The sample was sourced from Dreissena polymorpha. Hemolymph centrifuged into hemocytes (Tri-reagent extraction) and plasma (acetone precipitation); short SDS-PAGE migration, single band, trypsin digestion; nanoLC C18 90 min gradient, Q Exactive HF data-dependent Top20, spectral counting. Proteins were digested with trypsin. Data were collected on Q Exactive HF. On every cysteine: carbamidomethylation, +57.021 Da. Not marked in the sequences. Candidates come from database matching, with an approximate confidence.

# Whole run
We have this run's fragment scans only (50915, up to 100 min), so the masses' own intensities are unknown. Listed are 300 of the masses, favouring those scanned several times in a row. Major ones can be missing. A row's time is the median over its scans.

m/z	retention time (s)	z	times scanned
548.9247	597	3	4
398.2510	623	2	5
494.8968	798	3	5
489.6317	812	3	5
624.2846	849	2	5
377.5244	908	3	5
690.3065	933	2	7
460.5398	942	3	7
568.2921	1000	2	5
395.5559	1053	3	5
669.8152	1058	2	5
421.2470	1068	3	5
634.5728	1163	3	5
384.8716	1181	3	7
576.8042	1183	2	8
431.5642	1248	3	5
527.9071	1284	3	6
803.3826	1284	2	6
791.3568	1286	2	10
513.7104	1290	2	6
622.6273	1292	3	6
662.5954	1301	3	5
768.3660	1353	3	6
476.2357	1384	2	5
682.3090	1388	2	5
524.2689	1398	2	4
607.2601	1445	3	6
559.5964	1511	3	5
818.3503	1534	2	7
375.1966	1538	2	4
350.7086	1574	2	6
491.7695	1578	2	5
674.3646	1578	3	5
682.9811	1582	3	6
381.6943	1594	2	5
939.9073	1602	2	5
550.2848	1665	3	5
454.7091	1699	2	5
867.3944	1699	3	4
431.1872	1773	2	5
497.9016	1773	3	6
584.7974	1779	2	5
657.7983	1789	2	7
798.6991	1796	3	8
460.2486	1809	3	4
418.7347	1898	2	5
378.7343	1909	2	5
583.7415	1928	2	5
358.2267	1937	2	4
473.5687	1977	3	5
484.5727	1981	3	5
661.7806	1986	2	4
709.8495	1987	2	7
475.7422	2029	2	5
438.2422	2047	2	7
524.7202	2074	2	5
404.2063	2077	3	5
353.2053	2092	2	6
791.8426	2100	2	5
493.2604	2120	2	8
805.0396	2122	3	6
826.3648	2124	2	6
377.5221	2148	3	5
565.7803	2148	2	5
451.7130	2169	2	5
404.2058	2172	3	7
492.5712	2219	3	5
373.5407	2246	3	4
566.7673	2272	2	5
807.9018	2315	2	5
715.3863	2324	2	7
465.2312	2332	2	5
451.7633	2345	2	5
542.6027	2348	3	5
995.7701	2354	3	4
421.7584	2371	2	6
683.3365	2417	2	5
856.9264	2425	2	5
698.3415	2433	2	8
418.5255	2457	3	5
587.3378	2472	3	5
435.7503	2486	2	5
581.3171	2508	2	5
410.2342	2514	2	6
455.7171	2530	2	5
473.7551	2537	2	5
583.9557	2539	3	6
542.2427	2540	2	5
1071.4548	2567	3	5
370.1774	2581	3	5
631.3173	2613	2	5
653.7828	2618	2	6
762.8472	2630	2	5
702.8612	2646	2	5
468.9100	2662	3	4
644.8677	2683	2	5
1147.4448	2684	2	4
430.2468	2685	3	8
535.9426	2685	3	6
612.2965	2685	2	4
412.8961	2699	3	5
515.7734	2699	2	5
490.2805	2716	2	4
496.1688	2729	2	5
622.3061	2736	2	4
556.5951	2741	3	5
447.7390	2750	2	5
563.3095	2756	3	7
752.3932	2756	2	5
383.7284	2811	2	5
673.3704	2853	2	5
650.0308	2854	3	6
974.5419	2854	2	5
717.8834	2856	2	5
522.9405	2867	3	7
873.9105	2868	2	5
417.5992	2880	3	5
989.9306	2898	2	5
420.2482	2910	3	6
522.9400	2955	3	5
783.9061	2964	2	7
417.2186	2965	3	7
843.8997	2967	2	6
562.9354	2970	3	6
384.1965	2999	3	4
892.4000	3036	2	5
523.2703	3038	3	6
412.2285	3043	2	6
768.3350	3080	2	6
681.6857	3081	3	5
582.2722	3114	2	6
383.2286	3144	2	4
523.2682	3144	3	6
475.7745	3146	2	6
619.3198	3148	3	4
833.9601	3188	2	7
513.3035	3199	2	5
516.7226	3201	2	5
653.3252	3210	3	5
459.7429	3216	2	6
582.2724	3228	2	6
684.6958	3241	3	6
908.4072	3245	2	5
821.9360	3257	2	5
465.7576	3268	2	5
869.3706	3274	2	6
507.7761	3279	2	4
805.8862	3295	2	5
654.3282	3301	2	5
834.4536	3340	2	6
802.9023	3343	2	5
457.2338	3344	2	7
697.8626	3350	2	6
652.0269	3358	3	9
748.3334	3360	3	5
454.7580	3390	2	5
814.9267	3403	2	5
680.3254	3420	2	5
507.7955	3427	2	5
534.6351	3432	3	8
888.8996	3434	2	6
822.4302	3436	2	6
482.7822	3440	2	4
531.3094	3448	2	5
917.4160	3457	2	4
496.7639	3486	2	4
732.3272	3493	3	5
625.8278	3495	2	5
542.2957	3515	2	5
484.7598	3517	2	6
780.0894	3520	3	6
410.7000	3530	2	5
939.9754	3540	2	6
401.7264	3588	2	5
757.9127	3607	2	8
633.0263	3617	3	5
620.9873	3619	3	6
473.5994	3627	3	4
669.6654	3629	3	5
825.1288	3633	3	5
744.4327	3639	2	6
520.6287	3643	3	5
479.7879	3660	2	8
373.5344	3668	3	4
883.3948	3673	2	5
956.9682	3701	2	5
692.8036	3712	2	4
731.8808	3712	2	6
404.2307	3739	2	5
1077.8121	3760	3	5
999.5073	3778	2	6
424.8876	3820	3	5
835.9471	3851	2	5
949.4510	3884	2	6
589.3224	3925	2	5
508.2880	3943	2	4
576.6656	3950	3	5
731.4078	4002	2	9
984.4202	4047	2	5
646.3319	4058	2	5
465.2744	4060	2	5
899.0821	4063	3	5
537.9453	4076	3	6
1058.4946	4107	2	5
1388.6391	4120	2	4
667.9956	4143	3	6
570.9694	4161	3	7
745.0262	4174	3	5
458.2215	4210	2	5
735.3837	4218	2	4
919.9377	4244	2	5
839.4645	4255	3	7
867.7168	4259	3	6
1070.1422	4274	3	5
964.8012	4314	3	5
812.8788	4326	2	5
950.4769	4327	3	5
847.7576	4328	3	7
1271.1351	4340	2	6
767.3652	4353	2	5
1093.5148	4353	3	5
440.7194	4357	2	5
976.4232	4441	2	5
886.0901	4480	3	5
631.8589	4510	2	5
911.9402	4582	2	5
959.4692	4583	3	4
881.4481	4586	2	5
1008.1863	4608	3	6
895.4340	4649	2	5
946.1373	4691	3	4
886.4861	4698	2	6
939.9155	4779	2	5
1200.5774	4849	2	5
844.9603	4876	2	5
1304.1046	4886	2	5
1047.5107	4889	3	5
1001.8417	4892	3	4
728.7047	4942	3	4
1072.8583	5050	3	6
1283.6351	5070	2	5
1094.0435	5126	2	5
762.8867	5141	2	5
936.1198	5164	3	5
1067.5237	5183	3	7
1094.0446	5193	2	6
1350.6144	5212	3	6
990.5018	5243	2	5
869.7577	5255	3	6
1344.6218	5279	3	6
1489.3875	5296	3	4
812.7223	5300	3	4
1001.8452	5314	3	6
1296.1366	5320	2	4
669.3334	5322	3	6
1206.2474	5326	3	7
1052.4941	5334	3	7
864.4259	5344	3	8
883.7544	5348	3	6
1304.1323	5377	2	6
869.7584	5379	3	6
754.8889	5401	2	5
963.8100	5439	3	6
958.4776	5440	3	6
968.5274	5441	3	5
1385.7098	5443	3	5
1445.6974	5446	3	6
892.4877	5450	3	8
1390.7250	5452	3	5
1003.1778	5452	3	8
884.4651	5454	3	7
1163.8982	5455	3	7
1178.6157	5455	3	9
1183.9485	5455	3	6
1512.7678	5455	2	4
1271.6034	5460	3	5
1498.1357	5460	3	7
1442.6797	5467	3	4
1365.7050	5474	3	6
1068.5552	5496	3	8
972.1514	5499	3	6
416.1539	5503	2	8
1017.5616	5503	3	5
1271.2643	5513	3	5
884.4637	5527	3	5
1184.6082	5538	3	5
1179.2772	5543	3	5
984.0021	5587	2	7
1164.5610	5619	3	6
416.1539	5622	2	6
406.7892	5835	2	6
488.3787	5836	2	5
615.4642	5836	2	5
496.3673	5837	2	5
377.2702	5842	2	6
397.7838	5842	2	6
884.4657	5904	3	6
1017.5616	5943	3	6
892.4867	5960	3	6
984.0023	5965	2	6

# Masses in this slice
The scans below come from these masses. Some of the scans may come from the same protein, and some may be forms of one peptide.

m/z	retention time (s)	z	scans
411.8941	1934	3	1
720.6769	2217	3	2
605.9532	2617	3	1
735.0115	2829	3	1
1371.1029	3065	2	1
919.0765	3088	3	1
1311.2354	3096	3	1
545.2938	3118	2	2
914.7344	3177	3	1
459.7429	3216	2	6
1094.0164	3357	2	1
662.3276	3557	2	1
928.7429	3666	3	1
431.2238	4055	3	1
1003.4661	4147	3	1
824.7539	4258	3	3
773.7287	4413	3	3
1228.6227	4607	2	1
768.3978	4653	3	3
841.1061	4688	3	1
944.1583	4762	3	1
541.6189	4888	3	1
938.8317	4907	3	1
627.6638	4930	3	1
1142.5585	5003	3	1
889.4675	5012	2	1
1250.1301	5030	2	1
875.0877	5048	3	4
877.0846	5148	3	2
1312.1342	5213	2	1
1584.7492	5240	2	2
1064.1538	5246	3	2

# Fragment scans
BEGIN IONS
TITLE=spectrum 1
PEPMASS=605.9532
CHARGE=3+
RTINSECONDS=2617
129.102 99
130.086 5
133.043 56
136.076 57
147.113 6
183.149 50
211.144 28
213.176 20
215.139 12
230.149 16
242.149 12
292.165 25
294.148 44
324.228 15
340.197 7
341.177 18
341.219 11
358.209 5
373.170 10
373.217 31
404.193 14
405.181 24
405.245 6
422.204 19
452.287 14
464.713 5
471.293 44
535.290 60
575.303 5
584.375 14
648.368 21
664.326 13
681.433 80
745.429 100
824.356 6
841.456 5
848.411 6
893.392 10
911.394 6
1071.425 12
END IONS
Best match: YKLGSDCSCPILQM(+15.99)K (0.99)
Fragment ions: y(1)-H2O (129.102); y(1)-NH3 (130.086); imm C(cam) (133.043); imm Y (136.076); y(1) (147.113); int PI-CO (183.149); int PI (211.144); y(2)-CH4SO (230.149); int LQ (242.149); b(2) (292.165); y(2) (294.148); int PIL (324.228); y(6)-CH4SO 2+ (341.219); y(3)-CH4SO (358.209); int LGSD (373.170); y(6) 2+ (373.217); y(3)-H2O (404.193); y(3)-NH3 (405.181); b(3) (405.245); y(3) (422.204); int PILQ (452.287); y(4)-CH4SO (471.293); y(4) (535.290); y(5)-CH4SO (584.375); y(5) (648.368); b(6) (664.326); y(6)-CH4SO (681.433); y(6) (745.429); b(7) (824.356); y(7)-CH4SO (841.456); b(8)-H2O (893.392); b(8) (911.394); b(9) (1071.425)

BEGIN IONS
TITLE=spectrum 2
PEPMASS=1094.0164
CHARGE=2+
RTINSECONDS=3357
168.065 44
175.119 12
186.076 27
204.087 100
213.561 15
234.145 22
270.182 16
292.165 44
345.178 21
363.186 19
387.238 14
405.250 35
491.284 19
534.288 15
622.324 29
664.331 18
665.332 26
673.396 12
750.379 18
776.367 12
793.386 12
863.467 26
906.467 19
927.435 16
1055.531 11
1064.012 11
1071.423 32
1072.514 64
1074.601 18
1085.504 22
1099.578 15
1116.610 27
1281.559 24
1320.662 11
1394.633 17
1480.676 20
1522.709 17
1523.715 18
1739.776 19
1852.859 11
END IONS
Relative to scan 1, this peptide measures about 371.18 Da heavier. Shared peaks include that scan's b(2), b(3), b(6) and b(9). Shifted by that mass: scan 1's y(2) to 665.332 (y(5) here), y(3) to 793.386 (y(6) here), y(4) to 906.467 (y(7) here), y(6) to 1116.610 (y(9) here).
Best match: YKLGSDCSCPILQMK(+43.01)ESK (0.90)
Fragment ions: y(2) (234.145); b(2) (292.165); y(3)-H2O (345.178); y(3) (363.186); b(3)-H2O (387.238); b(3) (405.250); y(4) (534.288); b(6) (664.331); y(5) (665.332); y(6)-NH3 (776.367); y(6) (793.386); y(7) (906.467); b(9) (1071.423); prec-NH3 2+ (1085.504); y(9)-NH3 (1099.578); y(9) (1116.610); b(11) (1281.559); b(12) (1394.633); b(13) (1522.709); y(12) (1523.715)

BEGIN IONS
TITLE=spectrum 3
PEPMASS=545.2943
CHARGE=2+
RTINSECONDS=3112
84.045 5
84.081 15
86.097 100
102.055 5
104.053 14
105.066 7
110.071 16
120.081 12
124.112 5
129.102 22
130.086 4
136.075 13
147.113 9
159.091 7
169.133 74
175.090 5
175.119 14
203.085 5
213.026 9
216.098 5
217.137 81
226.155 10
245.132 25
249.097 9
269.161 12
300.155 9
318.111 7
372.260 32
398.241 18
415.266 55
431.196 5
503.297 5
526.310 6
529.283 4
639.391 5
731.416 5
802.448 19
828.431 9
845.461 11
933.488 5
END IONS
Best match: IMADLMPK(+43.01)K (0.80); alternatively (+43.01)-IMADLMPKK (0.05)
Fragment ions, assuming the first: imm K-NH3 (84.081); imm L/I (86.097); imm M (104.053); y(1)-H2O (129.102); y(1)-NH3 (130.086); y(1) (147.113); int MA-CO (175.090); int MA (203.085); a(2) (217.137); b(2) (245.132); int PK(+43.01) (269.161); int ADL (300.155); int MAD (318.111); y(3)-NH3 (398.241); y(3) (415.266); b(4) (431.196); y(4)-NH3 (529.283); y(7)-NH3 (828.431); y(7) (845.461)

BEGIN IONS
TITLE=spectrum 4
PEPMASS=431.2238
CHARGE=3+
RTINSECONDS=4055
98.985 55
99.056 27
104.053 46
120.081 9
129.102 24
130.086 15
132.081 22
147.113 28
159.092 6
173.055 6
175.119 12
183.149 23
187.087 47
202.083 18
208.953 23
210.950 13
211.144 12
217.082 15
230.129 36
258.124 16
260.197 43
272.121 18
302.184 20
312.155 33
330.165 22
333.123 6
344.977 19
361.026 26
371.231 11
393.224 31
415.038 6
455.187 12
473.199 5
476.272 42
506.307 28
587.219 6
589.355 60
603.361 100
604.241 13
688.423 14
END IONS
Best match: DGVSNMVISEIK (0.99)
Fragment ions: imm M (104.053); y(1)-H2O (129.102); y(1)-NH3 (130.086); y(1) (147.113); b(2) (173.055); y(2) (260.197); b(3) (272.121); int ISE-H2O (312.155); int ISE (330.165); int SNM (333.123); y(3)-H2O (371.231); b(5)-H2O (455.187); b(5) (473.199); y(4) (476.272); y(5) (589.355); b(6) (604.241); y(6) (688.423)

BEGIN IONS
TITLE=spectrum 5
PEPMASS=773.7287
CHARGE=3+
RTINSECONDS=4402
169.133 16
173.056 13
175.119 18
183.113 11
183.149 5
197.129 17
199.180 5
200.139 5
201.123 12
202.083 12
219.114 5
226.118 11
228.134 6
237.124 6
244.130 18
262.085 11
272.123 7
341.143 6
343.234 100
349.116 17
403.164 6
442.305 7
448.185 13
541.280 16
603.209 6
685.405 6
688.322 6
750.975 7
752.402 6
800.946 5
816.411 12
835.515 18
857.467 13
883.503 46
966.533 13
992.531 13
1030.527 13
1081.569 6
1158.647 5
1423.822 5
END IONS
Best match: DGVSNM(+15.99)VISEIKM(+15.99)PTGWVPVK (0.90)
Fragment ions: int VP-CO (169.133); b(2) (173.056); int IS-H2O (183.113); int VP (197.129); int IS (201.123); int SN (202.083); a(3) (244.130); int NM(+15.99) (262.085); b(3) (272.123); b(4)-H2O (341.143); y(3) (343.234); int SNM(+15.99) (349.116); int M(+15.99)PTG (403.164); y(4) (442.305); int VSNM(+15.99) (448.185); int PTGWV (541.280); b(6)-NH3 (603.209); y(6) (685.405); y(14) 2+ (800.946); y(8) (883.503); y(9) (1030.527); y(10) (1158.647)

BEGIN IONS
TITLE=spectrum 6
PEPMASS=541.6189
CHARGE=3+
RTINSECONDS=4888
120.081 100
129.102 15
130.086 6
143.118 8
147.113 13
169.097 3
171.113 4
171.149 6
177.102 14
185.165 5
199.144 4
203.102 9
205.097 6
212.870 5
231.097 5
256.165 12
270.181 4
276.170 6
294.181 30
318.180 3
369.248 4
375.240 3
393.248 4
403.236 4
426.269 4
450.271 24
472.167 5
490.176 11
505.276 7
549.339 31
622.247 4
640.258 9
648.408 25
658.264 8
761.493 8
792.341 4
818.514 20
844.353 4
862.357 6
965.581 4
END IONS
Best match: TEDSGPAFGLVVGVFK (0.99)
Fragment ions: imm F (120.081); y(1)-H2O (129.102); y(1)-NH3 (130.086); int GL-CO (143.118); y(1) (147.113); int PA (169.097); int GL (171.113); int VV-CO (171.149); int FG-CO (177.102); int VV (199.144); a(2) (203.102); int FG (205.097); b(2) (231.097); int VVG (256.165); int GLV (270.181); y(2)-H2O (276.170); y(2) (294.181); int FGL (318.180); int GLVV (369.248); y(3)-H2O (375.240); y(3) (393.248); int VGVF (403.236); y(4) (450.271); b(5)-H2O (472.167); b(5) (490.176); y(5) (549.339); b(7)-H2O (640.258); y(6) (648.408); b(7) (658.264); y(7) (761.493); y(8) (818.514); b(9)-H2O (844.353); b(9) (862.357); y(9) (965.581)

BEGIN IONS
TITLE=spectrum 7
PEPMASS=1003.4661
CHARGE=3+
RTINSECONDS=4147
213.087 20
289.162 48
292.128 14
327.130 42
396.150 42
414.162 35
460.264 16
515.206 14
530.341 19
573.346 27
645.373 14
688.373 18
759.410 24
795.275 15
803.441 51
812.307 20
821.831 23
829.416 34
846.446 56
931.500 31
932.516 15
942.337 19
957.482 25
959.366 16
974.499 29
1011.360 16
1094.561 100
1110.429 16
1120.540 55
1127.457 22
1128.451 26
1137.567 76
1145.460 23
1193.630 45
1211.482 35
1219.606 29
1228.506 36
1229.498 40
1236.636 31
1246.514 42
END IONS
Best match: QDGGGEHMFSVTPDNSLVYQSADLK(+43.01)GGR (0.40); alternatively other (0.60)
Fragment ions: int PD (213.087); y(3) (289.162); int YQ (292.128); int PDN (327.130); int PDNS (414.162); y(4) (460.264); y(5) (573.346); y(6) (688.373); y(7) (759.410); b(8)-NH3 (795.275); b(8) (812.307); b(16)-NH3 2+ (821.831); y(8)-NH3 (829.416); y(8) (846.446); b(9)-NH3 (942.337); y(9)-NH3 (957.482); b(9) (959.366); y(9) (974.499); y(10)-NH3 (1120.540); b(11)-H2O (1127.457); b(11)-NH3 (1128.451); y(10) (1137.567); b(11) (1145.460); y(11)-NH3 (1219.606); b(12)-H2O (1228.506); b(12)-NH3 (1229.498); y(11) (1236.636); b(12) (1246.514)

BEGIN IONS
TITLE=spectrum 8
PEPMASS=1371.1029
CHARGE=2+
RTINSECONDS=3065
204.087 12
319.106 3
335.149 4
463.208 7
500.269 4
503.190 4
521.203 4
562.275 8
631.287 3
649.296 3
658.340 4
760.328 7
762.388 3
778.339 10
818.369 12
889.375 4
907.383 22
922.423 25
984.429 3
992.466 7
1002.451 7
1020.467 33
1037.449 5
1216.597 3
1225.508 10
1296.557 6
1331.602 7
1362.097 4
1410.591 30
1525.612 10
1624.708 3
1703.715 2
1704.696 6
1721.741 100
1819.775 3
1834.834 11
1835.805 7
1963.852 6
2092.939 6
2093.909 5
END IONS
Best match: TTCGTKEEIPVDNAGMDCSIVQCR (0.99)
Fragment ions: int TCG (319.106); y(2) (335.149); y(3) (463.208); int KEEI (500.269); b(5)-H2O (503.190); b(5) (521.203); y(4) (562.275); b(6)-H2O (631.287); b(6) (649.296); y(5)-NH3 (658.340); b(7)-H2O (760.328); y(6) (762.388); b(7) (778.339); b(8)-H2O (889.375); b(8) (907.383); y(7) (922.423); a(9) (992.466); b(9)-H2O (1002.451); b(9) (1020.467); y(8) (1037.449); b(11) (1216.597); y(10) (1225.508); y(11) (1296.557); b(12) (1331.602); prec-H2O 2+ (1362.097); y(12) (1410.591); y(13) (1525.612); y(15)-H2O (1703.715); y(15)-NH3 (1704.696); y(15) (1721.741); b(17) (1819.775); y(16) (1834.834); y(17) (1963.852)

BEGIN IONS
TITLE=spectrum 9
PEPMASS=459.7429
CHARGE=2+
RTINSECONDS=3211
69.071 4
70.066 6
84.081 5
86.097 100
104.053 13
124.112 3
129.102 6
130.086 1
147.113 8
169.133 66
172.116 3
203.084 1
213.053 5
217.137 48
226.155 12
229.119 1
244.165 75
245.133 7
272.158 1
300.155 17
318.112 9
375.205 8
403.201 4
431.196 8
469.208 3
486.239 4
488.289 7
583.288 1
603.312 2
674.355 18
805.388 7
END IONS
Best match: IMADLMPK (0.99)
Fragment ions: imm P (70.066); imm K-NH3 (84.081); imm L/I (86.097); imm M (104.053); y(1)-H2O (129.102); y(1)-NH3 (130.086); y(1) (147.113); int MA (203.084); a(2) (217.137); y(2)-H2O (226.155); int DL (229.119); y(2) (244.165); b(2) (245.133); int ADL (300.155); int MAD (318.112); y(3) (375.205); y(7) 2+ (403.201); b(4) (431.196); y(4) (488.289); y(5) (603.312); y(6) (674.355); y(7) (805.388)

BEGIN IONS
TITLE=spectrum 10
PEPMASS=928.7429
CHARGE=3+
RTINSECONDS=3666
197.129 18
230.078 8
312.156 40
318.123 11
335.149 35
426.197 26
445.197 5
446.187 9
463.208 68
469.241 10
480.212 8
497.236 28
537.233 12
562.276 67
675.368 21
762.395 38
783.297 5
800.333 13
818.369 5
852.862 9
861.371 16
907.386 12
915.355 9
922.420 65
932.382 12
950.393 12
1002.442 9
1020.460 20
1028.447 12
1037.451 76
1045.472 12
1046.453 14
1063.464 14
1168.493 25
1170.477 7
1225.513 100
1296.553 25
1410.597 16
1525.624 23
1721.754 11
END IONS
Compared with scan 8, the neutral mass is about 43.02 Da heavier. Shared peaks include scan 8's y(6), y(7), y(8), y(10), y(11), y(12), y(13) and y(15). Moved by the same mass: that scan's b(8) to 950.393, b(9) to 1063.464.
Best match: TTCGTK(+43.01)EEIPVDNAGMDCSIVQCR (0.90)
Fragment ions: int PV (197.129); int DN (230.078); int PVD (312.156); y(2)-NH3 (318.123); y(2) (335.149); int PVDN (426.197); y(3)-H2O (445.197); y(3)-NH3 (446.187); y(3) (463.208); int PVDNA (497.236); y(4) (562.276); y(5) (675.368); y(6) (762.395); y(15)-NH3 2+ (852.862); y(15) 2+ (861.371); y(7) (922.420); b(8)-H2O (932.382); b(8) (950.393); y(8) (1037.451); b(9)-H2O (1045.472); b(9)-NH3 (1046.453); b(9) (1063.464); y(9) (1168.493); y(10) (1225.513); y(11) (1296.553); y(12) (1410.597); y(13) (1525.624); y(15) (1721.754)

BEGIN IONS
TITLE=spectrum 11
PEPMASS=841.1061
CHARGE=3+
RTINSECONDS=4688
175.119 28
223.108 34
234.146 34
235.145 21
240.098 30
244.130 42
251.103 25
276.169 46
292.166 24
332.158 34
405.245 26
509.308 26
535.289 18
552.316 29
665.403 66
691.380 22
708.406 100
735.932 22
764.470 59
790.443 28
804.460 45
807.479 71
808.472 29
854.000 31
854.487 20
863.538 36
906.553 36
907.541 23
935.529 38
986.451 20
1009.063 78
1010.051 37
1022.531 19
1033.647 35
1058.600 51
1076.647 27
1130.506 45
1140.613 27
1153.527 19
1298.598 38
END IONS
Best match: YSVYKTEDSGPAFGLVVGVFK(+43.01)SK (0.90)
Fragment ions: a(2) (223.108); y(2) (234.146); b(2) (251.103); int YK (292.166); b(3)-H2O (332.158); y(3) (405.245); y(4)-NH3 (535.289); y(4) (552.316); y(6)-NH3 (691.380); y(6) (708.406); y(7)-NH3 (790.443); y(7) (807.479); y(8) (906.553); b(8) (986.451); y(10) (1076.647); b(10) (1130.506); b(12) (1298.598)

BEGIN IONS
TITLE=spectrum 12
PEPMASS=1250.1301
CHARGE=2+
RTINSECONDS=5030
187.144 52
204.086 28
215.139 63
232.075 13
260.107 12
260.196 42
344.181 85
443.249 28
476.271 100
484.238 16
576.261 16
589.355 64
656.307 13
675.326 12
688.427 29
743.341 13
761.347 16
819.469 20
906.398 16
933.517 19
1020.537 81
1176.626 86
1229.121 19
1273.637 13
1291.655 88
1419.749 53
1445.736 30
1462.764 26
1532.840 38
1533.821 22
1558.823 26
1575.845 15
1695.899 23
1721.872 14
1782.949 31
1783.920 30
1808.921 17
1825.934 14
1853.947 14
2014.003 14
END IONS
Against scan 4, the neutral mass is about 1207.60 Da heavier. Recurring here: scan 4's y(2), y(4), y(5) and y(6).
Best match: TLEVCASYLK(+43.01)DGVSNMVISEIK (0.90)
Fragment ions: a(2) (187.144); b(2) (215.139); int CA (232.075); int VC (260.107); y(2) (260.196); b(3) (344.181); b(4) (443.249); y(4) (476.271); y(5) (589.355); b(6)-H2O (656.307); y(6) (688.427); b(7)-H2O (743.341); b(7) (761.347); y(7) (819.469); b(8)-H2O (906.398); y(9) (1020.537); y(11) (1176.626); y(12)-H2O (1273.637); y(12) (1291.655); y(13)-NH3 (1445.736); y(13) (1462.764); y(14)-NH3 (1558.823); y(14) (1575.845); y(15)-NH3 (1721.872); y(16)-NH3 (1808.921); y(16) (1825.934)

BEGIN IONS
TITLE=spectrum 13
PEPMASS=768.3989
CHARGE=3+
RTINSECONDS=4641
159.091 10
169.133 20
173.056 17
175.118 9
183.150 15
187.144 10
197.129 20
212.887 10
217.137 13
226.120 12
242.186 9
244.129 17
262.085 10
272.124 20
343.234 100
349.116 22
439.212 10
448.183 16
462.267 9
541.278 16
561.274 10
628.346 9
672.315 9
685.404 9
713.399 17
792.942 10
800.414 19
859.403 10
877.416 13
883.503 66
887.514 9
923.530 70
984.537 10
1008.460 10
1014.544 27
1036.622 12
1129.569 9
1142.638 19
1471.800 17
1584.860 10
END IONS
Relative to scan 5, this peptide measures about 15.99 Da lighter. The peaks in common include scan 5's b(2), b(3), y(3), y(6) and y(8). Shifted by that mass, divided by the ion's charge: that scan's y(9) to 1014.544, y(10) to 1142.638, y(14) 2+ to 792.942.
Best match: DGVSNM(+15.99)VISEIKMPTGWVPVK (0.90)
Fragment ions: imm W (159.091); int VP-CO (169.133); b(2) (173.056); int VP (197.129); int IK (242.186); a(3) (244.129); int NM(+15.99) (262.085); b(3) (272.124); y(3) (343.234); int SNM(+15.99) (349.116); int VSNM(+15.99) (448.183); int PTGWV (541.278); y(6) (685.404); y(14) 2+ (792.942); y(8) (883.503); y(9) (1014.544); y(10) (1142.638); y(13) (1471.800)

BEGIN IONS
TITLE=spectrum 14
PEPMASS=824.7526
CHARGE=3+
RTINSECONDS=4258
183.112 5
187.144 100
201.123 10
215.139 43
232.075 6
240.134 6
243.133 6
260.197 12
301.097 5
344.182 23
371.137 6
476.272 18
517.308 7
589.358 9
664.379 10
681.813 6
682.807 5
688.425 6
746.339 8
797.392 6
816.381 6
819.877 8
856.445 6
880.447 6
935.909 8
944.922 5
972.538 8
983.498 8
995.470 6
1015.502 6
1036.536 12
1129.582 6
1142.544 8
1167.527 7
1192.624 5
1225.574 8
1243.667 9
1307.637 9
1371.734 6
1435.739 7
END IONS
Compared with scan 12, the neutral mass is about 27.01 Da lighter. Shared peaks include that scan's b(2), b(3), y(2), y(4), y(5) and y(6). Shifted by that mass: scan 12's y(13) to 1435.739.
Best match: TLEVCASYLKDGVSNM(+15.99)VISEIK (0.99)
Fragment ions: int IS-H2O (183.112); a(2) (187.144); int IS (201.123); b(2) (215.139); int CA (232.075); int LE (243.133); y(2) (260.197); b(3) (344.182); y(4) (476.272); y(5) (589.358); y(6) (688.425); y(15) 2+ (856.445); y(9)-CH4SO (972.538); y(18)-CH4SO 2+ (983.498); y(18) 2+ (1015.502); y(9) (1036.536); y(11) (1192.624); y(13) (1435.739)

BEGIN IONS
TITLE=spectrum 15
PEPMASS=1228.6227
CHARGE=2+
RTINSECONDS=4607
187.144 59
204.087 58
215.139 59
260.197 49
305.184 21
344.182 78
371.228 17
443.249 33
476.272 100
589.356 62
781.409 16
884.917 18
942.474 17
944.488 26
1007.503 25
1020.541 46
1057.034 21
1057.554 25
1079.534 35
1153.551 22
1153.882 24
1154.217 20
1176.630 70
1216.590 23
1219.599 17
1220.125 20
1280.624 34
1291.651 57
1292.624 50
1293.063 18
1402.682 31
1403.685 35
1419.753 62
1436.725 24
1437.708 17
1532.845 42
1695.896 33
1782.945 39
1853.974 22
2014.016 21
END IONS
Compared with scan 14, the neutral mass is about 16.01 Da lighter. Shared peaks include scan 14's b(2), b(3), y(2), y(4) and y(5). Shifted by that mass, divided by the ion's charge: that scan's y(9) to 1020.541, y(11) to 1176.630, y(13) to 1419.753, y(18) 2+ to 1007.503.
Best match: TLEVCASYLKDGVSNMVISEIK (0.99)
Fragment ions: a(2) (187.144); b(2) (215.139); y(2) (260.197); b(3) (344.182); y(3)-H2O (371.228); b(4) (443.249); y(4) (476.272); y(5) (589.356); b(16) 2+ (884.917); y(18) 2+ (1007.503); y(9) (1020.541); y(19) 2+ (1057.034); y(11) (1176.630); prec-NH3 2+ (1220.125); b(11) (1280.624); y(12) (1291.651); y(13) (1419.753); b(13) (1436.725); y(14) (1532.845); y(15) (1695.896); y(16) (1782.945); y(17) (1853.974); y(18) (2014.016)

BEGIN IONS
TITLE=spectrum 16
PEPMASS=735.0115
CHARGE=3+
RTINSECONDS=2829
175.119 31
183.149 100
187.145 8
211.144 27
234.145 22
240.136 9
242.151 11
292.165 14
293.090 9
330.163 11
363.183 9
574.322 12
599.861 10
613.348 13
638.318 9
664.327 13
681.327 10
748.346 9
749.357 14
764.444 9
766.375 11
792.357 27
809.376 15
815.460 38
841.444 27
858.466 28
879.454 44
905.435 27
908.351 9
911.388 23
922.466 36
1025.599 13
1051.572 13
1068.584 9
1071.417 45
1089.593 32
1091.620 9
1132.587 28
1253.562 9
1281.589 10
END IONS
Against scan 2, this peptide measures about 15.99 Da heavier. Shared peaks include that scan's b(2), b(6), b(9), y(2) and y(3). Shifted by that mass: that scan's y(5) to 681.327, y(6) to 809.376, y(7) to 922.466, y(9) to 1132.587.
Best match: YKLGSDCSCPILQM(+15.99)K(+43.01)ESK (0.90)
Fragment ions: y(2) (234.145); b(2) (292.165); y(3) (363.183); y(10)-NH3 2+ (638.318); b(6) (664.327); y(5) (681.327); y(6)-NH3 (792.357); y(6) (809.376); y(7)-CH4SO (858.466); y(7)-NH3 (905.435); b(8) (911.388); y(7) (922.466); b(9) (1071.417); y(9) (1132.587)

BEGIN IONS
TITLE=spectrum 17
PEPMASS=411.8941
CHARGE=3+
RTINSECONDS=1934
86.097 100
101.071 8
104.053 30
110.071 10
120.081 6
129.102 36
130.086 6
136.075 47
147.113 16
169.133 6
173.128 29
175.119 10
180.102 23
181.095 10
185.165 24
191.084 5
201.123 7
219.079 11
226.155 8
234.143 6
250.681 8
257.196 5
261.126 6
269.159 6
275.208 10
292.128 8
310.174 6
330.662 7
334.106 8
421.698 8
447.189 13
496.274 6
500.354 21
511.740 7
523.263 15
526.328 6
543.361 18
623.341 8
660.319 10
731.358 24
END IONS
Best match: IM(+15.99)ADLMPK(+43.01)KK (0.50); alternatively other (0.50)
Fragment ions: imm L/I (86.097); imm M (104.053); y(1)-H2O (129.102); y(1)-NH3 (130.086); y(1) (147.113); y(2)-H2O (257.196); b(2) (261.126); y(2) (275.208); int M(+15.99)AD (334.106); b(4) (447.189); b(5)-CH4SO (496.274); y(4) (543.361)

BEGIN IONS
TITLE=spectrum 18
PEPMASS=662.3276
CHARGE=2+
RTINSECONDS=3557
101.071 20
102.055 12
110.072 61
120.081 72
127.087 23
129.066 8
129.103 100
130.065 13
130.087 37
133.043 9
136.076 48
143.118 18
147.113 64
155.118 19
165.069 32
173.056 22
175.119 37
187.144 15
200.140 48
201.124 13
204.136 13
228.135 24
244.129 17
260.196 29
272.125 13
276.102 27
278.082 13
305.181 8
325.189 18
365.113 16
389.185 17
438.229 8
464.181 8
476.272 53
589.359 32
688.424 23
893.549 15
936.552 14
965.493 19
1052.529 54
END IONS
Against scan 4, the neutral mass is about 31.99 Da heavier. The peaks in common include that scan's b(2), b(3), y(1), y(2), y(4), y(5) and y(6).
Best match: DGVSNM(+31.99)VISEIK (0.90)
Fragment ions: imm E (102.055); y(1)-H2O (129.103); y(1)-NH3 (130.087); y(1) (147.113); b(2) (173.056); a(3) (244.129); y(2) (260.196); b(3) (272.125); int SNM(+31.99) (365.113); int VSNM(+31.99) (464.181); y(4) (476.272); y(5) (589.359); y(6) (688.424); y(8) (965.493); y(9) (1052.529)

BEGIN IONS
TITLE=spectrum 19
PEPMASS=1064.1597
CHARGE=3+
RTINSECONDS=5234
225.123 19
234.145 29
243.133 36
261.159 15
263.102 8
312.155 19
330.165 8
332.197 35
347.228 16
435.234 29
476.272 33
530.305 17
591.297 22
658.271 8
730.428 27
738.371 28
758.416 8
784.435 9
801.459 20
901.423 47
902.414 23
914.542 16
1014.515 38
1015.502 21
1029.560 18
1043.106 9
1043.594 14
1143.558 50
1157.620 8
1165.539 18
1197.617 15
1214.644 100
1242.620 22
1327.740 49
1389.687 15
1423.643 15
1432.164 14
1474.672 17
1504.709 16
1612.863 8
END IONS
Best match: ELSSSGDIQKFEVDEDFVELYFDELSK with a sodium ion in place of a proton (+21.982 Da) (unlocalised) (0.90)
Fragment ions: b(2)-H2O (225.123); y(2) (234.145); b(2) (243.133); int DF (263.102); b(3)-H2O (312.155); b(3) (330.165); y(3) (347.228); y(4) (476.272); y(5) (591.297); y(6) (738.371); y(7) (901.423); y(8) (1014.515); y(9) (1143.558); y(10) (1242.620); y(11) (1389.687); y(25) 2+ (1474.672); y(12) (1504.709)

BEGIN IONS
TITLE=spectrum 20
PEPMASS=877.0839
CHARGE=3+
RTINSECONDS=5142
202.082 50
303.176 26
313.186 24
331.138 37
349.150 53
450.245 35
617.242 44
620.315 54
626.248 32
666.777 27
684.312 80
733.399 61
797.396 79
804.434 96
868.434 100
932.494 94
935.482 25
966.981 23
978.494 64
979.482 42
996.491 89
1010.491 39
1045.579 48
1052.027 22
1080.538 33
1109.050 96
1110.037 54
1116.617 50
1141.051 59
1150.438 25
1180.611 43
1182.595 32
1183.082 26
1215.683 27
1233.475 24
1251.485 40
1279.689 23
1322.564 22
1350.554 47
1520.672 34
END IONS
Best match: NSFGGFSSTQDTVVALQALSM(+15.99)FGAR, carrying a sodium ion in place of a proton (+21.982 Da) at an undetermined site (0.90)
Fragment ions: b(2) (202.082); y(3) (303.176); int ALQ (313.186); b(3)-H2O (331.138); b(3) (349.150); y(4) (450.245); y(6)-CH4SO (620.315); y(6) (684.312); y(7)-CH4SO (733.399); y(7) (797.396); y(8)-CH4SO (804.434); y(8) (868.434); y(9)-CH4SO (932.494); y(18) 2+ (966.981); y(19)-CH4SO 2+ (978.494); y(9) (996.491); y(19) 2+ (1010.491); y(10)-CH4SO (1045.579); y(22)-CH4SO 2+ (1109.050); y(11)-CH4SO (1116.617); y(22) 2+ (1141.051); b(11) (1150.438); y(11) (1180.611); y(12)-CH4SO (1215.683); b(12)-H2O (1233.475); b(12) (1251.485); y(12) (1279.689); a(13) (1322.564); b(13) (1350.554); b(15) (1520.672)

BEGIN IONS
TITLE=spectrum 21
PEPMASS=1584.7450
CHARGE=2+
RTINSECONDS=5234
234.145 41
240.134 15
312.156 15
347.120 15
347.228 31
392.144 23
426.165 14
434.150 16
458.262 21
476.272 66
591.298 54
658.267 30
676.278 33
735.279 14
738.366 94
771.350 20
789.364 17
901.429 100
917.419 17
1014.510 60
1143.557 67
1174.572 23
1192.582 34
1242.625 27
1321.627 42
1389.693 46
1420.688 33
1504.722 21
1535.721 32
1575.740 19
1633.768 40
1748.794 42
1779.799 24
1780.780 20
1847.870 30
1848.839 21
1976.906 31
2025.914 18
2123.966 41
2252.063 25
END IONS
Relative to scan 19, the neutral mass is about 21.98 Da lighter. Recurring here: scan 19's y(5), y(6), y(7), y(8), y(9), y(10), y(11) and y(12).
Best match: ELSSSGDIQKFEVDEDFVELYFDELSK (0.99)
Fragment ions: y(2) (234.145); b(3)-H2O (312.156); int SSGD (347.120); y(3) (347.228); int EDF (392.144); int YFD (426.165); y(4)-H2O (458.262); y(4) (476.272); y(5) (591.298); b(7)-H2O (658.267); b(7) (676.278); y(6) (738.366); b(8)-H2O (771.350); b(8) (789.364); y(7) (901.429); b(9) (917.419); y(8) (1014.510); y(9) (1143.557); b(11)-H2O (1174.572); b(11) (1192.582); y(10) (1242.625); b(12) (1321.627); y(11) (1389.693); b(13) (1420.688); y(12) (1504.722); b(14) (1535.721); prec-H2O 2+ (1575.740); y(13) (1633.768); y(14) (1748.794); b(16) (1779.799); y(15) (1847.870); y(16) (1976.906); b(18) (2025.914); y(17) (2123.966); y(18) (2252.063)

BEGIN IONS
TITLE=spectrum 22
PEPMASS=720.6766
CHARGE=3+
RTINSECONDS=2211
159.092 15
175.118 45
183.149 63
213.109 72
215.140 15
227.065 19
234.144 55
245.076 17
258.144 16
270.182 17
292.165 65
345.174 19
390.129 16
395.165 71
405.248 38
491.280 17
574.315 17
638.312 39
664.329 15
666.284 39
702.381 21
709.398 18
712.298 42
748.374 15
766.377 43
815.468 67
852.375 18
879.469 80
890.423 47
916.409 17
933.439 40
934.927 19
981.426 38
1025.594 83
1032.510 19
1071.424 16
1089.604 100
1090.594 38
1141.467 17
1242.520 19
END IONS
Compared with scan 16, the neutral mass is about 43.00 Da lighter. Shared peaks include scan 16's b(2), b(6), b(9) and y(2). Shifted by that mass: that scan's y(5) to 638.312, y(6) to 766.377, y(7) to 879.469, y(9) to 1089.604.
Best match: YKLGSDCSCPILQM(+15.99)KESK (0.99)
Fragment ions: y(2) (234.144); int LGS (258.144); b(2) (292.165); y(3)-H2O (345.174); b(3) (405.248); y(4) (491.280); y(5)-CH4SO (574.315); y(5) (638.312); b(6) (664.329); y(6)-CH4SO (702.381); y(6)-H2O (748.374); y(6) (766.377); y(7) (879.469); b(15)-H2O 2+ (890.423); y(16) 2+ (934.927); y(9)-CH4SO (1025.594); b(9) (1071.424); y(9) (1089.604)

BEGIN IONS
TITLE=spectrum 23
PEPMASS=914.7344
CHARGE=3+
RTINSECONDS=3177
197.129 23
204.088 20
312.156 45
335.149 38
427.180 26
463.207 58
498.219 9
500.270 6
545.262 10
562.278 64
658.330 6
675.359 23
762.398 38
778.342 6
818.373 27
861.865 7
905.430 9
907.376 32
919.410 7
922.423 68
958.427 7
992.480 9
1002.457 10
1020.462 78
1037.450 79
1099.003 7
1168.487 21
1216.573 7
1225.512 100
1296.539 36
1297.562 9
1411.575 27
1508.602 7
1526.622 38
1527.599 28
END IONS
Against scan 8, this peptide measures about 0.99 Da heavier. Shared peaks include scan 8's y(2), y(3), y(4), y(6), y(7), y(8), y(10) and y(11). Moved by the same mass: scan 8's y(12) to 1411.575.
Best match: TTCGTKEEIPVDN(+0.98)AGMDCSIVQCR (0.98)
Fragment ions: int PV (197.129); int PVD (312.156); y(2) (335.149); int PVDN(+0.98) (427.180); y(3) (463.207); int PVDN(+0.98)A (498.219); int KEEI (500.270); y(4) (562.278); y(5)-NH3 (658.330); y(5) (675.359); y(6) (762.398); b(7) (778.342); y(15) 2+ (861.865); b(8) (907.376); y(7) (922.423); b(9)-H2O (1002.457); b(9) (1020.462); y(8) (1037.450); y(9) (1168.487); b(11) (1216.573); y(10) (1225.512); y(11) (1296.539); y(12) (1411.575); y(13)-H2O (1508.602)

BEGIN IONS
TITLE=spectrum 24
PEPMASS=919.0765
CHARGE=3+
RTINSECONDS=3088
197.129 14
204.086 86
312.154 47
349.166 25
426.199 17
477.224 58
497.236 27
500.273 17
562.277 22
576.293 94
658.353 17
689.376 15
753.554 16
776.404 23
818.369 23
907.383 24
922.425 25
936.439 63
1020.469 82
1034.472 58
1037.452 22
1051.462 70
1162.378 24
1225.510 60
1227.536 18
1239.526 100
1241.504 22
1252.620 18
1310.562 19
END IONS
Best match: TTCGTKEEIPVDNAGMDCSIVQCR(+14.02) (0.40); alternatively other (0.60)
Fragment ions: int PV (197.129); int PVD (312.154); y(2) (349.166); int PVDN (426.199); y(3) (477.224); int PVDNA (497.236); int KEEI (500.273); y(4) (576.293); y(5) (689.376); y(6) (776.404); b(8) (907.383); y(7) (936.439); b(9) (1020.469); y(8) (1051.462); y(10) (1239.526); y(11) (1310.562)

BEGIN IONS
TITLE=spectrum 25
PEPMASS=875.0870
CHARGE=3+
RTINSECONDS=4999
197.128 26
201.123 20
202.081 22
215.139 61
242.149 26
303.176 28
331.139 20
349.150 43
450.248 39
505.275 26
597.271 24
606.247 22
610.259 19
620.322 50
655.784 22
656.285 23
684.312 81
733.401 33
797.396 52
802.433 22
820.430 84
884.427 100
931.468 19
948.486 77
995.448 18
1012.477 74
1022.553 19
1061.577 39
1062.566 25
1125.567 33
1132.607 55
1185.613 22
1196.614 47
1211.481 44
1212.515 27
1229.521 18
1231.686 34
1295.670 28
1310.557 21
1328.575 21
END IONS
Best match: NSFGGFSSTQDTVVALQALSM(+31.99)FGAR (0.35); alternatively other (0.65)
Fragment ions: int TV (201.123); b(2) (202.081); int LQ (242.149); y(3) (303.176); b(3)-H2O (331.139); b(3) (349.150); y(4) (450.248); b(6) (610.259); y(15)-NH3 2+ (797.396); y(8) (884.427); y(9)-NH3 (995.448); y(9) (1012.477); y(10) (1125.567); y(11) (1196.614); b(12)-H2O (1211.481); b(12) (1229.521); y(12) (1295.670); b(13)-H2O (1310.557); b(13) (1328.575)

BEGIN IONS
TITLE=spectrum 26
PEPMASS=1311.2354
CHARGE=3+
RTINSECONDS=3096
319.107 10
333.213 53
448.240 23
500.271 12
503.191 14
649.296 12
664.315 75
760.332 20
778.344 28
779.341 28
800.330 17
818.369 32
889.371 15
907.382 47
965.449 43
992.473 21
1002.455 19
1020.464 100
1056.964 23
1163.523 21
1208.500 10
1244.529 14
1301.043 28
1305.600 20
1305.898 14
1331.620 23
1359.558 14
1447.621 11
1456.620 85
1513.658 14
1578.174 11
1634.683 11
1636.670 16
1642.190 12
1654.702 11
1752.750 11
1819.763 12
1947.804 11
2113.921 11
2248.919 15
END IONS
Compared with scan 8, this peptide measures about 1190.49 Da heavier. Shared peaks include that scan's b(6), b(7), b(8), b(9), b(12) and b(17). Shifted by that mass: scan 8's y(4) to 1752.750 (y(15) here).
Best match: TTCGTKEEIPVDNAGMDCSIVQCREDSVDSEDSVK (0.90)
Fragment ions: int TCG (319.107); y(3) (333.213); y(4) (448.240); int KEEI (500.271); b(5)-H2O (503.191); b(6) (649.296); y(6) (664.315); b(7)-H2O (760.332); b(7) (778.344); y(7) (779.341); b(8)-H2O (889.371); b(8) (907.382); y(9) (965.449); a(9) (992.473); b(9)-H2O (1002.455); b(9) (1020.464); y(18) 2+ (1056.964); y(21) 2+ (1208.500); y(23) 2+ (1301.043); b(12) (1331.620); y(26)-H2O 2+ (1447.621); y(26) 2+ (1456.620); b(29) 2+ (1634.683); y(14)-NH3 (1636.670); y(29) 2+ (1642.190); y(15) (1752.750); b(17) (1819.763)

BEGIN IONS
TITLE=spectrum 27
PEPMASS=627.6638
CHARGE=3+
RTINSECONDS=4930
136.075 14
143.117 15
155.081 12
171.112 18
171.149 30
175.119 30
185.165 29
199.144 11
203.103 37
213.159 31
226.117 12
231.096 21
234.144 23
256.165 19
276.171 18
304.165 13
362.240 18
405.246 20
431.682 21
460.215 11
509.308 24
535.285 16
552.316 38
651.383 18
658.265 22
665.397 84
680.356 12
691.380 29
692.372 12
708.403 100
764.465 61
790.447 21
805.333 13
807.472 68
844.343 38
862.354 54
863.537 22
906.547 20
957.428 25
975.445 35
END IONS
Compared with scan 11, this peptide measures about 640.33 Da lighter. The peaks in common include scan 11's y(2), y(3), y(4), y(6), y(7) and y(8). Moved by the same mass: that scan's b(12) to 658.265 (b(7) here).
Best match: TEDSGPAFGLVVGVFK(+43.01)SK (0.90)
Fragment ions: int GL-CO (143.117); int GP (155.081); int GL (171.112); int VV-CO (171.149); int LV-CO (185.165); int VV (199.144); a(2) (203.103); int LV (213.159); int GPA (226.117); b(2) (231.096); y(2) (234.144); int VVG (256.165); int GVF (304.165); y(3) (405.246); y(4)-NH3 (535.285); y(4) (552.316); y(5) (651.383); b(7) (658.265); y(6)-NH3 (691.380); y(6) (708.403); y(7)-NH3 (790.447); b(8) (805.333); y(7) (807.472); b(9)-H2O (844.343); b(9) (862.354); y(8) (906.547); b(10)-H2O (957.428); b(10) (975.445)

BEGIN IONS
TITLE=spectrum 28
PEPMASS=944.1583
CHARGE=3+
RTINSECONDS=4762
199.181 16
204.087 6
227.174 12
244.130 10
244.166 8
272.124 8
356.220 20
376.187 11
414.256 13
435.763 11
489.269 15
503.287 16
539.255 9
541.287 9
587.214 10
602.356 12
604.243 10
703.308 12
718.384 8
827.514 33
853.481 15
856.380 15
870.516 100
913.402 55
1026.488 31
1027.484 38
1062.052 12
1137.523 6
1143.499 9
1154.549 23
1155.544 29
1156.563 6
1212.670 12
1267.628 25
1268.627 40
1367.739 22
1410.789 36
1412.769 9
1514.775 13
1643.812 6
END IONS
Best match: DGVSNMVISEIKM(+15.99)PTGWVPVK(+43.01)QSLR (0.35); alternatively other (0.65)
Fragment ions: a(3) (244.130); b(3) (272.124); y(7) 2+ (435.763); y(4) (503.287); b(6)-NH3 (587.214); b(6) (604.243); b(7) (703.308); y(7)-NH3 (853.481); y(7) (870.516); y(10) (1212.670); y(12) (1410.789)

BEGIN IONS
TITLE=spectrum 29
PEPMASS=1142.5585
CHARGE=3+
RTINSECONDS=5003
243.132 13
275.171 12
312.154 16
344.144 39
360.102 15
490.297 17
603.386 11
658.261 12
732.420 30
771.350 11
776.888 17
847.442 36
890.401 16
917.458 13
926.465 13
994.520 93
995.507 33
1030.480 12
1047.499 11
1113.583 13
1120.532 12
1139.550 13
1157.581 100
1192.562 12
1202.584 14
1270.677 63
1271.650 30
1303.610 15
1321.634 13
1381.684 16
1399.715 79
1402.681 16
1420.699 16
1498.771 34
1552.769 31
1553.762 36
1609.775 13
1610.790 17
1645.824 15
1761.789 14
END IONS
Best match: ELSSSGDIQKFEVDEDFVELYFDELSKQK as its M+1 isotope (0.90)
Fragment ions: b(2) (243.132); y(2) (275.171); b(3)-H2O (312.154); int EVD (344.144); int DED (360.102); y(4) (490.297); y(5) (603.386); b(7)-H2O (658.261); y(6) (732.420); b(8)-H2O (771.350); y(7) (847.442); b(16) 2+ (890.401); y(8) (994.520); y(9) (1157.581); b(11) (1192.562); y(10) (1270.677); b(12)-H2O (1303.610); b(12) (1321.634); y(11)-H2O (1381.684); y(11) (1399.715); b(13)-H2O (1402.681); b(13) (1420.699); y(12) (1498.771); y(13) (1645.824); b(16)-H2O (1761.789)

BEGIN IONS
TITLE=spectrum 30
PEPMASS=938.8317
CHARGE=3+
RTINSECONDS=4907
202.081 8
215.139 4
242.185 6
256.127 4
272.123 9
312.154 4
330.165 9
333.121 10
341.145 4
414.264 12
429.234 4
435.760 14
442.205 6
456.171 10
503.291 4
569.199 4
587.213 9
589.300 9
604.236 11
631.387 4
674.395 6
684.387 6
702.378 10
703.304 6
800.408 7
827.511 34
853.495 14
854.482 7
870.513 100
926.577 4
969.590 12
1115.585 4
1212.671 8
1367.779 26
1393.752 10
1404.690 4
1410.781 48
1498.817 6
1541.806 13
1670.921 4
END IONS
Best match: DGVSNMVISEIKMPTGWVPVK(+43.01)QSLR (0.40); alternatively other (0.60)
Fragment ions: int SN (202.081); int IK (242.185); int PTG (256.127); b(3) (272.123); int ISE-H2O (312.154); int ISE (330.165); int SNM (333.121); b(4)-H2O (341.145); int VISE (429.234); y(7) 2+ (435.760); int PTGW (442.205); b(5)-NH3 (456.171); y(4) (503.291); b(6)-NH3 (587.213); b(6) (604.236); y(5) (674.395); b(7) (703.304); y(7)-NH3 (853.495); y(7) (870.513); y(8) (969.590); y(10) (1212.671); y(12)-NH3 (1393.752); b(13) (1404.690); y(12) (1410.781); y(13) (1541.806)

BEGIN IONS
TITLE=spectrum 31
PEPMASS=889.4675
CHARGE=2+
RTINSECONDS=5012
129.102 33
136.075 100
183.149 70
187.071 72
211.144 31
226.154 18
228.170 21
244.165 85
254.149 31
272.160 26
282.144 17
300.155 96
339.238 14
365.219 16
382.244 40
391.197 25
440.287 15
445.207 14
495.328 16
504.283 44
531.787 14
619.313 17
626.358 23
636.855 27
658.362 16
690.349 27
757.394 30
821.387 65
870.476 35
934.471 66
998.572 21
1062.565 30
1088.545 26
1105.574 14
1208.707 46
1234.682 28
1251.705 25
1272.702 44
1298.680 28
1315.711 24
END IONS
Best match: EGIYPIK(+43.01)IMADLM(+15.99)PK (0.90)
Fragment ions: y(1)-H2O (129.102); imm Y (136.075); int PI-CO (183.149); b(2) (187.071); int PI (211.144); y(2)-H2O (226.154); y(2) (244.165); a(3) (272.160); b(3)-H2O (282.144); b(3) (300.155); int PIK(+43.01) (382.244); y(3) (391.197); y(4)-CH4SO (440.287); b(4)-H2O (445.207); int PIK(+43.01)I (495.328); y(4) (504.283); y(5) (619.313); y(11)-CH4SO 2+ (626.358); y(11) 2+ (658.362); y(6) (690.349); y(7)-CH4SO (757.394); y(7) (821.387); y(8)-CH4SO (870.476); y(8) (934.471); y(9)-NH3 (1088.545); y(9) (1105.574); y(11)-CH4SO (1251.705); y(11)-NH3 (1298.680); y(11) (1315.711)

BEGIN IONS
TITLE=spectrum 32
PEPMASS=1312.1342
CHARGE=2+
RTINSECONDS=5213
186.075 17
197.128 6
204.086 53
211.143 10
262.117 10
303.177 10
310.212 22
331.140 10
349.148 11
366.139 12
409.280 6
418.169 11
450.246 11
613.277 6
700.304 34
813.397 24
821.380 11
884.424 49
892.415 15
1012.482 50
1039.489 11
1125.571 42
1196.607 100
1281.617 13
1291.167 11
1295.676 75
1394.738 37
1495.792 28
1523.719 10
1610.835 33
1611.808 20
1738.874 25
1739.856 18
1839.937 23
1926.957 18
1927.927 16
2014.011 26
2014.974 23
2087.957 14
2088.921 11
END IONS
Compared with scan 20, the neutral mass is about 5.98 Da lighter. Shared peaks include scan 20's b(3), y(3) and y(4).
Best match: NSFGGFSSTQDTVVALQALSM(+31.99)FGAR (0.90)
Fragment ions: int FGG (262.117); y(3) (303.177); b(3)-H2O (331.140); b(3) (349.148); y(4) (450.246); y(5) (613.277); y(6) (700.304); y(7) (813.397); y(8) (884.424); y(9) (1012.482); y(10) (1125.571); y(11) (1196.607); y(12) (1295.676); y(13) (1394.738); y(14) (1495.792); y(15) (1610.835); y(16) (1738.874); b(17) (1739.856); y(17) (1839.937); y(18) (1926.957); y(19) (2014.011)

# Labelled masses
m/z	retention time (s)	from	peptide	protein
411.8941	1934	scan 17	IM(+15.99)ADLMPK(+43.01)KK (only a guess)	Uncharacterized protein (A0A9D4QKP6), if the peptide is right
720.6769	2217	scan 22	YKLGSDCSCPILQM(+15.99)KESK	Uncharacterized protein (A0A9D4QKP6)
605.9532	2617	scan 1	YKLGSDCSCPILQM(+15.99)K	Uncharacterized protein (A0A9D4QKP6)
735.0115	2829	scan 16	YKLGSDCSCPILQM(+15.99)K(+43.01)ESK	Uncharacterized protein (A0A9D4QKP6)
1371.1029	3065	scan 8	TTCGTKEEIPVDNAGMDCSIVQCR	Uncharacterized protein (A0A9D4QKP6)
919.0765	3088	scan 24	TTCGTKEEIPVDNAGMDCSIVQCR(+14.02) (only a guess)	Uncharacterized protein (A0A9D4QKP6), if the peptide is right
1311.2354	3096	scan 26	TTCGTKEEIPVDNAGMDCSIVQCREDSVDSEDSVK	Uncharacterized protein (A0A9D4QKP6)
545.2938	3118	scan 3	IMADLMPK(+43.01)K (site uncertain)	Uncharacterized protein (A0A9D4QKP6)
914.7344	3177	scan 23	TTCGTKEEIPVDN(+0.98)AGMDCSIVQCR	Uncharacterized protein (A0A9D4QKP6)
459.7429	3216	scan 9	IMADLMPK	Uncharacterized protein (A0A9D4QKP6)
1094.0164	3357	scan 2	YKLGSDCSCPILQMK(+43.01)ESK	Uncharacterized protein (A0A9D4QKP6)
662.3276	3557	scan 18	DGVSNM(+31.99)VISEIK	Uncharacterized protein (A0A9D4QKP6)
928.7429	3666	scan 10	TTCGTK(+43.01)EEIPVDNAGMDCSIVQCR	Uncharacterized protein (A0A9D4QKP6)
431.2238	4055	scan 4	DGVSNMVISEIK	Uncharacterized protein (A0A9D4QKP6)
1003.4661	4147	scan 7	QDGGGEHMFSVTPDNSLVYQSADLK(+43.01)GGR (only a guess)	Uncharacterized protein (A0A9D4QKP6), if the peptide is right
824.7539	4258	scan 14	TLEVCASYLKDGVSNM(+15.99)VISEIK	Uncharacterized protein (A0A9D4QKP6)
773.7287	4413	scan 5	DGVSNM(+15.99)VISEIKM(+15.99)PTGWVPVK	Uncharacterized protein (A0A9D4QKP6)
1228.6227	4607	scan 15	TLEVCASYLKDGVSNMVISEIK	Uncharacterized protein (A0A9D4QKP6)
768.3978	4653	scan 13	DGVSNM(+15.99)VISEIKMPTGWVPVK	Uncharacterized protein (A0A9D4QKP6)
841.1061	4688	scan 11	YSVYKTEDSGPAFGLVVGVFK(+43.01)SK	Uncharacterized protein (A0A9D4QKP6)
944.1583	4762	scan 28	DGVSNMVISEIKM(+15.99)PTGWVPVK(+43.01)QSLR (only a guess)	Uncharacterized protein (A0A9D4QKP6), if the peptide is right
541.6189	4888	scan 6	TEDSGPAFGLVVGVFK	Uncharacterized protein (A0A9D4QKP6)
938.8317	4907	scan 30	DGVSNMVISEIKMPTGWVPVK(+43.01)QSLR (only a guess)	Uncharacterized protein (A0A9D4QKP6), if the peptide is right
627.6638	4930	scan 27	TEDSGPAFGLVVGVFK(+43.01)SK	Uncharacterized protein (A0A9D4QKP6)
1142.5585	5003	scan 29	ELSSSGDIQKFEVDEDFVELYFDELSKQK as its M+1 isotope	Uncharacterized protein (A0A9D4QKP6)
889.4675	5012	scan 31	EGIYPIK(+43.01)IMADLM(+15.99)PK	Uncharacterized protein (A0A9D4QKP6)
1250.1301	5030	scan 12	TLEVCASYLK(+43.01)DGVSNMVISEIK	Uncharacterized protein (A0A9D4QKP6)
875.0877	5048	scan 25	NSFGGFSSTQDTVVALQALSM(+31.99)FGAR (only a guess)	Uncharacterized protein (A0A9D4QKP6), if the peptide is right
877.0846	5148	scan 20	NSFGGFSSTQDTVVALQALSM(+15.99)FGAR and a sodium ion in place of a proton (+21.982 Da), position not fixed by the fragments	Uncharacterized protein (A0A9D4QKP6)
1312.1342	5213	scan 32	NSFGGFSSTQDTVVALQALSM(+31.99)FGAR	Uncharacterized protein (A0A9D4QKP6)
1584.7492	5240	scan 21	ELSSSGDIQKFEVDEDFVELYFDELSK	Uncharacterized protein (A0A9D4QKP6)
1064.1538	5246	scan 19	ELSSSGDIQKFEVDEDFVELYFDELSK + a sodium ion in place of a proton (+21.982 Da) (site open)	Uncharacterized protein (A0A9D4QKP6)

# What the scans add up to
- Scans 1, 2, 3, 4, 5, 6, 8, 9, 10, 11, 12, 13, 14, 15, 16, 18, 19, 20, 21, 22, 23, 26, 27, 29, 31 and 32: 16 peptides of Uncharacterized protein (DPMN_108189, A0A9D4QKP6). These scans cover residues 606-630, 691-713, 723-753, 758-786, 826-860, 896-911 and 921-938 of its 1010 residues. Scans 7, 17, 24, 25, 28 and 30 may belong here too.